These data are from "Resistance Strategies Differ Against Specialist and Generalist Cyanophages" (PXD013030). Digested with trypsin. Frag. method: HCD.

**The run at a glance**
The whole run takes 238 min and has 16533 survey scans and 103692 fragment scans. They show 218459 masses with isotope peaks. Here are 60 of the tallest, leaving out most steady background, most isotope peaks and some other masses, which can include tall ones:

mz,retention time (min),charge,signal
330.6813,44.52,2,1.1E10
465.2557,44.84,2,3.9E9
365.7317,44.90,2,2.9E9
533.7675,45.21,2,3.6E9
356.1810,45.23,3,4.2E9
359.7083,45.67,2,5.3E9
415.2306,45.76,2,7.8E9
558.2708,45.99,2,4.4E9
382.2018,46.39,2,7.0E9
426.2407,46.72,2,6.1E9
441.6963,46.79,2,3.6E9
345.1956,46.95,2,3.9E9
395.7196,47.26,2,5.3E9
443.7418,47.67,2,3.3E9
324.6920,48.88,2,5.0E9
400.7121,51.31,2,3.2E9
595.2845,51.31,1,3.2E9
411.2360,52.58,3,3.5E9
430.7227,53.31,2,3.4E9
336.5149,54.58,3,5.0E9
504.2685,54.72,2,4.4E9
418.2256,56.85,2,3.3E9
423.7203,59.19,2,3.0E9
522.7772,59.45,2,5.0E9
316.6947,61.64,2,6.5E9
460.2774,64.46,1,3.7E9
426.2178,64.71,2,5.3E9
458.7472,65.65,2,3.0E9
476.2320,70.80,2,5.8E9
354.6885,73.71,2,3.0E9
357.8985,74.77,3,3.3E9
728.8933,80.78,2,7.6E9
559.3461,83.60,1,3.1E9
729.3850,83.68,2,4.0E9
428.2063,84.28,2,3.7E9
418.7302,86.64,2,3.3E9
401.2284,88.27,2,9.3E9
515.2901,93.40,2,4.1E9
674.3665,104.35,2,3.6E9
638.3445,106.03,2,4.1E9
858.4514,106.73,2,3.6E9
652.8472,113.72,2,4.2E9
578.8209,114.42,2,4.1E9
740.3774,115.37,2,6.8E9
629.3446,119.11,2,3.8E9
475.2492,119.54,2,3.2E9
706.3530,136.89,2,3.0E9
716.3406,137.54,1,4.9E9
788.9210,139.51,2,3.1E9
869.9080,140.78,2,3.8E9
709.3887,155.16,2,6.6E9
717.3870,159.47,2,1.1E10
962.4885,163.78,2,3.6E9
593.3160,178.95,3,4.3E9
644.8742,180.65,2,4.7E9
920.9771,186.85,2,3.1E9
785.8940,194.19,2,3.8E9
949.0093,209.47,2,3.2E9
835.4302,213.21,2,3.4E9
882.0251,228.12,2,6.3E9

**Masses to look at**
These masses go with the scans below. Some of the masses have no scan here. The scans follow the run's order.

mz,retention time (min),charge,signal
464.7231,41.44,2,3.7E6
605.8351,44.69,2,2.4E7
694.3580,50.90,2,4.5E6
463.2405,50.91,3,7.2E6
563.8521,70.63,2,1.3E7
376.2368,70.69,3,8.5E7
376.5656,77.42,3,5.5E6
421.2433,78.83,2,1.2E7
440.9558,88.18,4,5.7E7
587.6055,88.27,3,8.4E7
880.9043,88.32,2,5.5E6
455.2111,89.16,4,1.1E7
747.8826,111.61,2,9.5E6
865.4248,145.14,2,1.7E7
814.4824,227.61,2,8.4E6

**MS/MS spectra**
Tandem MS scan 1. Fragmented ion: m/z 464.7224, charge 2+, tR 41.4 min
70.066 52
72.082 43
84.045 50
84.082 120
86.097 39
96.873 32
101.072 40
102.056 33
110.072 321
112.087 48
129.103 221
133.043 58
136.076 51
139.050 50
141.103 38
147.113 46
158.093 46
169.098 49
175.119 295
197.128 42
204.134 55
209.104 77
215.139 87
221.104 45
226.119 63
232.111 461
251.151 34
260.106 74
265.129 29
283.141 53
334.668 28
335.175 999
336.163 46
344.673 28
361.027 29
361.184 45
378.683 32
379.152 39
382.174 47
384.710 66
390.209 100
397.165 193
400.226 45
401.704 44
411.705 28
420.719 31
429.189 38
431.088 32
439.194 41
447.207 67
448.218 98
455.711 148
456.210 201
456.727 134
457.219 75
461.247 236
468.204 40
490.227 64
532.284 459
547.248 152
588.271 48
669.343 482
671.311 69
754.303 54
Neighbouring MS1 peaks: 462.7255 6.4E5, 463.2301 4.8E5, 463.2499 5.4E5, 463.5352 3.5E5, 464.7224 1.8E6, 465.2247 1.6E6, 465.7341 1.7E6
Hits:
* C[+57.0215]VHAASQR	fairly confident, 90%
Peaks accounted for: 175.119 (y(1)); 390.209 (y(3)); 461.247 (y(4)); 532.284 (y(5)); 669.343 (y(6)); 335.175 (y(6)(2+)); 384.710 (y(7)(2+)); 260.106 (b(2)); 397.165 (b(3)); 468.204 (b(4)); 158.093 (y(1)-NH3); 379.152 (b(3)-H2O); 133.043 (a(1)); 232.111 (a(2)); 456.210 (p-NH3(2+)); 209.104 (internal HA); 72.082 (imm. V); 84.045 (imm. Q-NH3); 101.072 (imm. Q); 110.072 (imm. H); 112.087 (imm. R-NH3)

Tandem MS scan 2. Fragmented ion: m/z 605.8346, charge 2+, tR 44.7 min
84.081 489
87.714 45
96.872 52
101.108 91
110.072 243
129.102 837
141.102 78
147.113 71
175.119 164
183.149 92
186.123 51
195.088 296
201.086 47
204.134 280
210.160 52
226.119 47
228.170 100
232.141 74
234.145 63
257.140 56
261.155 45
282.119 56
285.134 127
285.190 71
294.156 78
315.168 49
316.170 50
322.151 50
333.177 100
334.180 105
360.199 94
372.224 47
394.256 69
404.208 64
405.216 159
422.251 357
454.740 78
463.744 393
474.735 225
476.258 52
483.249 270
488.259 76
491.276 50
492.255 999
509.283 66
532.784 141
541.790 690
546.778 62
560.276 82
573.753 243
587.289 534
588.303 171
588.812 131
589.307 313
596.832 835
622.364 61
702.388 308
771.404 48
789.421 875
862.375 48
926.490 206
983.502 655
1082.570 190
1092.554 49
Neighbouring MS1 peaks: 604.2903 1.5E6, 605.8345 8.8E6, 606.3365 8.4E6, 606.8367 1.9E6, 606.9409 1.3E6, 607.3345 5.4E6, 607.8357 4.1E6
Hits: unidentified

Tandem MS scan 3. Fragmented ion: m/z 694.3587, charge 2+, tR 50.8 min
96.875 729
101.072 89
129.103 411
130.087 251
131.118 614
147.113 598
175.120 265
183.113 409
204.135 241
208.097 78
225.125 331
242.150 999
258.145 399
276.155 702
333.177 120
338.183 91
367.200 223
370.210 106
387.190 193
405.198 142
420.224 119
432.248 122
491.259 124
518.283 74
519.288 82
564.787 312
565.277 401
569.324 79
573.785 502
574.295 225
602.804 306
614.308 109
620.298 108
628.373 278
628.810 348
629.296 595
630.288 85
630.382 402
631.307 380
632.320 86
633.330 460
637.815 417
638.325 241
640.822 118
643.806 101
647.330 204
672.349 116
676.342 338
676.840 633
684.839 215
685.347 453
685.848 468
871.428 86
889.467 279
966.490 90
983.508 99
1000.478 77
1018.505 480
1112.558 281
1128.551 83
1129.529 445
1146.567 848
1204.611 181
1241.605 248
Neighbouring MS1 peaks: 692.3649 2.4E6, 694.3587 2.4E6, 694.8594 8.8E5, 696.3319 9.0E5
Hits:
* LQQENKELEEK	confident, 99%
Peaks accounted for: 147.113 (y(1)); 276.155 (y(2)); 405.198 (y(3)); 518.283 (y(4)); 647.330 (y(5)); 889.467 (y(7)); 1018.505 (y(8)); 1146.567 (y(9)); 573.785 (y(9)(2+)); 637.815 (y(10)(2+)); 242.150 (b(2)); 370.210 (b(3)); 983.508 (b(8)); 1112.558 (b(9)); 1241.605 (b(10)); 129.103 (y(1)-H2O); 130.087 (y(1)-NH3); 258.145 (y(2)-H2O); 387.190 (y(3)-H2O); 1128.551 (y(9)-H2O); 1129.529 (y(9)-NH3); 564.787 (y(9)-H2O(2+)); 565.277 (y(9)-NH3(2+)); 628.810 (y(10)-H2O(2+)); 629.296 (y(10)-NH3(2+)); 225.125 (b(2)-NH3); 966.490 (b(8)-NH3); 685.347 (p-H2O(2+)); 685.848 (p-NH3(2+)); 101.072 (imm. Q)

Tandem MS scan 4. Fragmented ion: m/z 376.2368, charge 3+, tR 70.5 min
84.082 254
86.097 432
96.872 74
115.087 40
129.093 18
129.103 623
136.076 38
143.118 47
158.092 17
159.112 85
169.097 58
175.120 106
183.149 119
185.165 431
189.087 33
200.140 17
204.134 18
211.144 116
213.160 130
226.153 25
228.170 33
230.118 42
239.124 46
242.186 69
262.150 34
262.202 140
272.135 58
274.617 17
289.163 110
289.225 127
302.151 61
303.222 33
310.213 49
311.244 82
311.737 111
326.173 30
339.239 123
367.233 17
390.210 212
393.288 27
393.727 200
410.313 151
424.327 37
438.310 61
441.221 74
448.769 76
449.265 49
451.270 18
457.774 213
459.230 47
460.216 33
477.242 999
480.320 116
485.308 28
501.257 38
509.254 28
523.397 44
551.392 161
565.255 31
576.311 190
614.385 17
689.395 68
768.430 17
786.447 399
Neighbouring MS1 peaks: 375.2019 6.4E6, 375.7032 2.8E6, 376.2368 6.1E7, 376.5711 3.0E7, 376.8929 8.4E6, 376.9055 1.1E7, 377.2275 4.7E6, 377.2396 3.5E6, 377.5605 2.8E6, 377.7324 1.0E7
Hits:
* VIKPLVSTNR	confident, 99%
Peaks accounted for: 175.120 (y(1)); 289.163 (y(2)); 390.210 (y(3)); 477.242 (y(4)); 239.124 (y(4)(2+)); 576.311 (y(5)); 689.395 (y(6)); 786.447 (y(7)); 393.727 (y(7)(2+)); 457.774 (y(8)(2+)); 213.160 (b(2)); 438.310 (b(4)); 551.392 (b(5)); 158.092 (y(1)-NH3); 272.135 (y(2)-NH3); 459.230 (y(4)-H2O); 460.216 (y(4)-NH3); 230.118 (y(4)-H2O(2+)); 448.769 (y(8)-H2O(2+)); 449.265 (y(8)-NH3(2+)); 211.144 (b(4)-NH3(2+)); 185.165 (a(2)); 410.313 (a(4)); 523.397 (a(5)); 189.087 (internal ST); 226.153 (internal KP); 242.186 (internal IK); 310.213 (internal PLV); 339.239 (internal IKP); 84.082 (imm. K-NH3); 86.097 (imm. L/I)

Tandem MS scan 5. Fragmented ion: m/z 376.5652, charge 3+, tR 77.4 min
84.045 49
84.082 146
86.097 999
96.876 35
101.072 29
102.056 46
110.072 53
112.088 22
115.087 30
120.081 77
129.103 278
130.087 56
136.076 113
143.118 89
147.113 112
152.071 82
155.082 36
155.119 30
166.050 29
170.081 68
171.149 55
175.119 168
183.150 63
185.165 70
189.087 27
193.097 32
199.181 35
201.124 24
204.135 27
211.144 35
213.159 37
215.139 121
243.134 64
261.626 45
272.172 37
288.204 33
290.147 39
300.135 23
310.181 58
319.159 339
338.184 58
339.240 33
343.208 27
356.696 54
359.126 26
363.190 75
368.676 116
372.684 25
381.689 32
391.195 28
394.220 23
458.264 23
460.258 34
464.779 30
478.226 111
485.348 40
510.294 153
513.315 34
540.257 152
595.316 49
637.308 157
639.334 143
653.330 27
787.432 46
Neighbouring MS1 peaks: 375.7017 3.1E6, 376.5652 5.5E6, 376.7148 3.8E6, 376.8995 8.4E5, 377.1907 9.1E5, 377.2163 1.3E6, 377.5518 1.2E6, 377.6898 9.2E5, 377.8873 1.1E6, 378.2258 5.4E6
Relative to scan 4, the neutral mass is about 0.99 Da heavier. The peaks in common include scan 4's b(2) and y(1). Shifted by that mass, divided by the ion's charge: that scan's y(2) to 290.147, y(3) to 391.195, y(4) to 478.226, y(7) to 787.432, y(7)(2+) to 394.220.
Hits:
* VIKPLVSTN[+0.9840]R	leaning, 75%
Peaks accounted for: 175.119 (y(1)); 290.147 (y(2)); 391.195 (y(3)); 478.226 (y(4)); 787.432 (y(7)); 394.220 (y(7)(2+)); 458.264 (y(8)(2+)); 213.159 (b(2)); 211.144 (b(4)-NH3(2+)); 185.165 (a(2)); 339.240 (internal IKP); 84.082 (imm. K-NH3); 86.097 (imm. L/I); 112.088 (imm. R-NH3)

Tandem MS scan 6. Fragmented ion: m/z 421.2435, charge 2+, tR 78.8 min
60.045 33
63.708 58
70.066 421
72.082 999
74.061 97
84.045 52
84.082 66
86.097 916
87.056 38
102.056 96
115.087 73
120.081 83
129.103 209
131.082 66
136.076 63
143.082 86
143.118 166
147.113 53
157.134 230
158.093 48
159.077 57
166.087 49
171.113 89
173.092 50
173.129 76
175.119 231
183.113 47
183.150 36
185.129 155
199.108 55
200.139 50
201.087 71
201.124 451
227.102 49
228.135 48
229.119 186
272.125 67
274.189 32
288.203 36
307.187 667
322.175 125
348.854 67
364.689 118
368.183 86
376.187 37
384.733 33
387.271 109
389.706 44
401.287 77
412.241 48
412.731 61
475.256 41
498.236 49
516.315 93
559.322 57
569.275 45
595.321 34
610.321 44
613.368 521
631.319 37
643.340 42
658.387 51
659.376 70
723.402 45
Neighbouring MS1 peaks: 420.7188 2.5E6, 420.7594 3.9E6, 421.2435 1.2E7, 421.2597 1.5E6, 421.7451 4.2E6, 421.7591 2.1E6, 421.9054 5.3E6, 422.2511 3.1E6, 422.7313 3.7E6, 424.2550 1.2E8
Hits:
* VEPELVR	fairly confident, 90%
Peaks accounted for: 175.119 (y(1)); 274.189 (y(2)); 387.271 (y(3)); 516.315 (y(4)); 613.368 (y(5)); 307.187 (y(5)(2+)); 229.119 (b(2)); 158.093 (y(1)-NH3); 201.124 (a(2)); 412.241 (p-H2O(2+)); 412.731 (p-NH3(2+)); 199.108 (internal EP-CO); 227.102 (internal EP); 70.066 (imm. P); 72.082 (imm. V); 84.045 (imm. E-H2O); 86.097 (imm. L/I); 102.056 (imm. E)

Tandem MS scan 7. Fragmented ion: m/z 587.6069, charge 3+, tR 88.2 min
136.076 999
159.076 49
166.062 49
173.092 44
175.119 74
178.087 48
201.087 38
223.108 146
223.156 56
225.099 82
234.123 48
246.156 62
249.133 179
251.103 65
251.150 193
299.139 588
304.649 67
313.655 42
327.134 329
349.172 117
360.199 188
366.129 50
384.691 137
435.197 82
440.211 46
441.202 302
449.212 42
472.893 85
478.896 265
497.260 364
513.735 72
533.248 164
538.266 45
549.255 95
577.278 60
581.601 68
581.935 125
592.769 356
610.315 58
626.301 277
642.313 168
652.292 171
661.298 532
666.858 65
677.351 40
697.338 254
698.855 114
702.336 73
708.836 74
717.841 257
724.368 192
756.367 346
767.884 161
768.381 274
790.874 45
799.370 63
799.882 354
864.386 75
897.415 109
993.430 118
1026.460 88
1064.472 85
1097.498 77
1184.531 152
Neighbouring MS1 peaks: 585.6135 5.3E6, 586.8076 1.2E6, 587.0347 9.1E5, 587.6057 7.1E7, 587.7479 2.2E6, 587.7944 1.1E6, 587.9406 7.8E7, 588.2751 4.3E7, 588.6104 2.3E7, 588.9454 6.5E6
Hits:
* YYLHSAEEAAEHNAR	confident, 99%
Peaks accounted for: 175.119 (y(1)); 246.156 (y(2)); 360.199 (y(3)); 497.260 (y(4)); 249.133 (y(4)(2+)); 626.301 (y(5)); 313.655 (y(5)(2+)); 697.338 (y(6)); 349.172 (y(6)(2+)); 768.381 (y(7)); 384.691 (y(7)(2+)); 897.415 (y(8)); 449.212 (y(8)(2+)); 1026.460 (y(9)); 513.735 (y(9)(2+)); 1097.498 (y(10)); 549.255 (y(10)(2+)); 1184.531 (y(11)); 592.769 (y(11)(2+)); 661.298 (y(12)(2+)); 441.202 (y(12)(3+)); 717.841 (y(13)(2+)); 478.896 (y(13)(3+)); 799.370 (y(14)(2+)); 533.248 (y(14)(3+)); 327.134 (b(2)); 577.278 (b(4)); 864.386 (b(7)); 993.430 (b(8)); 1064.472 (b(9)); 304.649 (y(5)-H2O(2+)); 652.292 (y(12)-H2O(2+)); 708.836 (y(13)-H2O(2+)); 299.139 (a(2)); 581.601 (p-H2O(3+)); 581.935 (p-NH3(3+)); 159.076 (internal SA); 173.092 (internal AE-CO); 201.087 (internal AE); 223.156 (internal LH-CO); 225.099 (internal HS); 251.150 (internal LH); 136.076 (imm. Y)

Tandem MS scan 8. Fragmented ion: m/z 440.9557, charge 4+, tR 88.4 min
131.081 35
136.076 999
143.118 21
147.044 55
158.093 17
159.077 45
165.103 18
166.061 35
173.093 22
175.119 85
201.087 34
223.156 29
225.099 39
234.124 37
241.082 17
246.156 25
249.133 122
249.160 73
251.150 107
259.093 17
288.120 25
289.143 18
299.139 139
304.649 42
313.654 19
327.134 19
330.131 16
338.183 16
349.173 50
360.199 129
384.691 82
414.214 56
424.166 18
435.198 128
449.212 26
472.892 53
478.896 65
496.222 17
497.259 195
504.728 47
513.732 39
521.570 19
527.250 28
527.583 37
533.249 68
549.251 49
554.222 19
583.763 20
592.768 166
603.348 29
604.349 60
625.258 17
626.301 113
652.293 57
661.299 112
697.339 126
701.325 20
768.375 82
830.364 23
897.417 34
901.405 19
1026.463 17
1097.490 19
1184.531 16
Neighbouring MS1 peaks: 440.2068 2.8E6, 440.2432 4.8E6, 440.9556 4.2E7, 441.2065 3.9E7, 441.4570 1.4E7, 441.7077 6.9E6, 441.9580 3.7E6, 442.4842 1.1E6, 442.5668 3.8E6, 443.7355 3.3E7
The same neutral mass as scan 7, in a different charge state and at about the same time. Recurring here: that scan's y(9)(2+), y(10), y(10)(2+), y(11), y(11)(2+), y(12)(2+), y(13)(3+) and y(14)(3+).
Hits:
* YYLHSAEEAAEHNAR	confident, 99%
Peaks accounted for: 175.119 (y(1)); 246.156 (y(2)); 360.199 (y(3)); 497.259 (y(4)); 249.133 (y(4)(2+)); 626.301 (y(5)); 313.654 (y(5)(2+)); 697.339 (y(6)); 349.173 (y(6)(2+)); 768.375 (y(7)); 384.691 (y(7)(2+)); 897.417 (y(8)); 449.212 (y(8)(2+)); 1026.463 (y(9)); 513.732 (y(9)(2+)); 1097.490 (y(10)); 549.251 (y(10)(2+)); 1184.531 (y(11)); 592.768 (y(11)(2+)); 661.299 (y(12)(2+)); 478.896 (y(13)(3+)); 533.249 (y(14)(3+)); 327.134 (b(2)); 289.143 (b(4)(2+)); 158.093 (y(1)-NH3); 304.649 (y(5)-H2O(2+)); 504.728 (y(9)-H2O(2+)); 583.763 (y(11)-H2O(2+)); 652.293 (y(12)-H2O(2+)); 299.139 (a(2)); 131.081 (internal SA-CO); 159.077 (internal SA); 173.093 (internal AE-CO); 201.087 (internal AE); 223.156 (internal LH-CO); 225.099 (internal HS); 241.082 (internal EE-H2O); 251.150 (internal LH); 259.093 (internal EE); 288.120 (internal SAE); 330.131 (internal AEE); 338.183 (internal LHS); 414.214 (internal YLH); 136.076 (imm. Y)

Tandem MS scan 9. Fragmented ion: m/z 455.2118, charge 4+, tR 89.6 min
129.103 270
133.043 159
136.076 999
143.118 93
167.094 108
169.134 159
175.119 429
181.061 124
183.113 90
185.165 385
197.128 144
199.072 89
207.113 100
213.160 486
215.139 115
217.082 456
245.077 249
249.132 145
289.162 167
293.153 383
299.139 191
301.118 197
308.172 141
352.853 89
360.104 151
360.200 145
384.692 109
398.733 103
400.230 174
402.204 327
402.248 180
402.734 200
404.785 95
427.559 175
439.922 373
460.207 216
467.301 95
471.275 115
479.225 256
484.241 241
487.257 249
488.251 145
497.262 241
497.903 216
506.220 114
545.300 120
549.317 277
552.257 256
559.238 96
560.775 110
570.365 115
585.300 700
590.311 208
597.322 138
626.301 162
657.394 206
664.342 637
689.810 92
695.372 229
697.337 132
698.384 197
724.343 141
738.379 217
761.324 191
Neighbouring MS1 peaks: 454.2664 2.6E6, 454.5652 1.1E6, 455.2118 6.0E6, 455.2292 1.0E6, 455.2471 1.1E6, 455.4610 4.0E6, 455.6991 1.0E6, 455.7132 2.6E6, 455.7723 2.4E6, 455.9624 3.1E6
Hits:
* YYLH[+57.0215]SAEEAAEHNAR	doubtful, 35%
* [+57.0215]-YYLHSAEEAAEHNAR	doubtful, 20%
* YYLHSAEE[+57.0215]AAEHNAR	doubtful, 5%
* YYLHSAE[+57.0215]EAAEHNAR	doubtful, 5%
Peaks accounted for, assuming the first: 175.119 (y(1)); 360.200 (y(3)); 497.262 (y(4)); 249.132 (y(4)(2+)); 626.301 (y(5)); 697.337 (y(6)); 384.692 (y(7)(2+)); 689.810 (y(12)(2+)); 460.207 (y(12)(3+)); 497.903 (y(13)(3+)); 552.257 (y(14)(3+)); 299.139 (a(2)); 136.076 (imm. Y)

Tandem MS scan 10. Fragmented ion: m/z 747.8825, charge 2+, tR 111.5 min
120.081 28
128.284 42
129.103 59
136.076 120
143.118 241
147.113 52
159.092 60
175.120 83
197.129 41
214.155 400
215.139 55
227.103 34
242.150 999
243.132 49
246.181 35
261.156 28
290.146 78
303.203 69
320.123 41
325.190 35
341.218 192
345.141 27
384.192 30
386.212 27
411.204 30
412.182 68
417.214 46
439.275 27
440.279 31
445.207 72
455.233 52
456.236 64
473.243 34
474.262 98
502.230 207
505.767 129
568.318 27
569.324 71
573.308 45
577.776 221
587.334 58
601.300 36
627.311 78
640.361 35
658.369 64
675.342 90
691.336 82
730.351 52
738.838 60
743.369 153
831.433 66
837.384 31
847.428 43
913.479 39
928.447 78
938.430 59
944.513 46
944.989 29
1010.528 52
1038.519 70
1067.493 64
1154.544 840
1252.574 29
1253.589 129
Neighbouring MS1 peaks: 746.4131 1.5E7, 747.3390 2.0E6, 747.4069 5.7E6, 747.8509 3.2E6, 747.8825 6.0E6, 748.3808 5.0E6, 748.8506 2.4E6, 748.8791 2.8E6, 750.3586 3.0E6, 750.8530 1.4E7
Hits:
* [+57.0215]-LAVPEGQPQIDDR	leaning, 70%
Peaks accounted for: 175.120 (y(1)); 290.146 (y(2)); 743.369 (y(6)); 928.447 (y(8)); 1154.544 (y(10)); 577.776 (y(10)(2+)); 627.311 (y(11)(2+)); 242.150 (b(2)); 341.218 (b(3)); 831.433 (b(8)-H2O); 143.118 (a(1)); 214.155 (a(2)); 197.129 (internal VP); 227.103 (internal PE); 412.182 (internal PEGQ)

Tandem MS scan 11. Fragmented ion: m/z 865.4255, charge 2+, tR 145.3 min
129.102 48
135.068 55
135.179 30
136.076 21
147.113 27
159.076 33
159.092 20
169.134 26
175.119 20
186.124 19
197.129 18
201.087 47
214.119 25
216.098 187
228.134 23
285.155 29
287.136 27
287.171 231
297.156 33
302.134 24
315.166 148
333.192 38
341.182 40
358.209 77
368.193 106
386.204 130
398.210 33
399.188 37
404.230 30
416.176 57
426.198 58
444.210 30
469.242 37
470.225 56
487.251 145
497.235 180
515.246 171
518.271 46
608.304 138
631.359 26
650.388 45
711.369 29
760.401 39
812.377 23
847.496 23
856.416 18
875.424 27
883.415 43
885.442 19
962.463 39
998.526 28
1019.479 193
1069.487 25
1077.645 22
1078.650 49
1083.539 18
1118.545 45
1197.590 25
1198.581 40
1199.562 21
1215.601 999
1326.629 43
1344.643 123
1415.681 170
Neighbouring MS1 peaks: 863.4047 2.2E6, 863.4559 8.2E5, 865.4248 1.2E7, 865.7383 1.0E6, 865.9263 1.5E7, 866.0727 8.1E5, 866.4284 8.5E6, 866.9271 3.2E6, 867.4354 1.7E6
Hits:
* TGGVAEPVGSDELNAWK	confident, 99%
Peaks accounted for: 147.113 (y(1)); 333.192 (y(2)); 404.230 (y(3)); 518.271 (y(4)); 631.359 (y(5)); 760.401 (y(6)); 875.424 (y(7)); 962.463 (y(8)); 1019.479 (y(9)); 1118.545 (y(10)); 1215.601 (y(11)); 608.304 (y(11)(2+)); 1344.643 (y(12)); 1415.681 (y(13)); 159.076 (b(2)); 216.098 (b(3)); 315.166 (b(4)); 386.204 (b(5)); 515.246 (b(6)); 711.369 (b(8)); 1326.629 (b(14)); 129.102 (y(1)-H2O); 1197.590 (y(11)-H2O); 1198.581 (y(11)-NH3); 297.156 (b(4)-H2O); 368.193 (b(5)-H2O); 497.235 (b(6)-H2O); 287.171 (a(4)); 358.209 (a(5)); 487.251 (a(6)); 856.416 (p-H2O(2+)); 169.134 (internal PV-CO); 197.129 (internal PV); 201.087 (internal AE); 214.119 (internal GGV); 228.134 (internal LN); 285.155 (internal GGVA); 341.182 (internal PVGS); 159.092 (imm. W)

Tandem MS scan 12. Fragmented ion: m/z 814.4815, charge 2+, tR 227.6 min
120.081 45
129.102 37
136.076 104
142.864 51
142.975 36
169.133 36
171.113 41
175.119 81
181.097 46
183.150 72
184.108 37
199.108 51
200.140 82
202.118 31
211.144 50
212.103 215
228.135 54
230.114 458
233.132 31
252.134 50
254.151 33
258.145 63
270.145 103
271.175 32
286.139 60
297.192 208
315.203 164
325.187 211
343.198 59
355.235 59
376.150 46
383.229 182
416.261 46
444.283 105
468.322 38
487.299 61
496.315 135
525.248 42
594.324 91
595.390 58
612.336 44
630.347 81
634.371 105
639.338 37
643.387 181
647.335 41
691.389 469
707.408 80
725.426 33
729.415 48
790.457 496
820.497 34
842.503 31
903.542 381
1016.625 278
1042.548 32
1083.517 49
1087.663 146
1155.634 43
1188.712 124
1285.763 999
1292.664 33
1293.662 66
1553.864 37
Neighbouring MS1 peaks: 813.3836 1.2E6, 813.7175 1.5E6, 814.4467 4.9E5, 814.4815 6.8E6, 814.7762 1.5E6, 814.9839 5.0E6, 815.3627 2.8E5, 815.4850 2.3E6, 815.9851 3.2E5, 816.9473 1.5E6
Hits:
* AGTLPTALIVGFAAAVR	confident, 99%
Peaks accounted for: 175.119 (y(1)); 416.261 (y(4)); 487.299 (y(5)); 634.371 (y(6)); 691.389 (y(7)); 790.457 (y(8)); 903.542 (y(9)); 1016.625 (y(10)); 1087.663 (y(11)); 1188.712 (y(12)); 1285.763 (y(13)); 643.387 (y(13)(2+)); 230.114 (b(3)); 343.198 (b(4)); 612.336 (b(7)); 725.426 (b(8)); 212.103 (b(3)-H2O); 325.187 (b(4)-H2O); 594.324 (b(7)-H2O); 707.408 (b(8)-H2O); 820.497 (b(9)-H2O); 202.118 (a(3)); 315.203 (a(4)); 171.113 (internal AV); 181.097 (internal PT-H2O); 183.150 (internal LP-CO); 199.108 (internal PT); 211.144 (internal LP); 252.134 (internal PTA-H2O); 270.145 (internal PTA); 383.229 (internal LPTA); 496.315 (internal PTALI); 120.081 (imm. F)

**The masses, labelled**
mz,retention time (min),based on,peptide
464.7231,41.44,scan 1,C[+57.0215]VHAASQR
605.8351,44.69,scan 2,no label
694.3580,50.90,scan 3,LQQENKELEEK
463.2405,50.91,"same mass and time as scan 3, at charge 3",LQQENKELEEK
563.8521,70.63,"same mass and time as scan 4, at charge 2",VIKPLVSTNR
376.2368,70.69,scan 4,VIKPLVSTNR
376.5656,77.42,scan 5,VIKPLVSTN[+0.9840]R (uncertain)
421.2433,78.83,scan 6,VEPELVR
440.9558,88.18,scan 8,YYLHSAEEAAEHNAR
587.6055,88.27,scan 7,YYLHSAEEAAEHNAR
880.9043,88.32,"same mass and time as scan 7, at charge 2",YYLHSAEEAAEHNAR
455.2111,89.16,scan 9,YYLH[+57.0215]SAEEAAEHNAR (only a guess)
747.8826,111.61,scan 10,[+57.0215]-LAVPEGQPQIDDR (uncertain)
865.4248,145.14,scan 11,TGGVAEPVGSDELNAWK
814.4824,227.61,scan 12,AGTLPTALIVGFAAAVR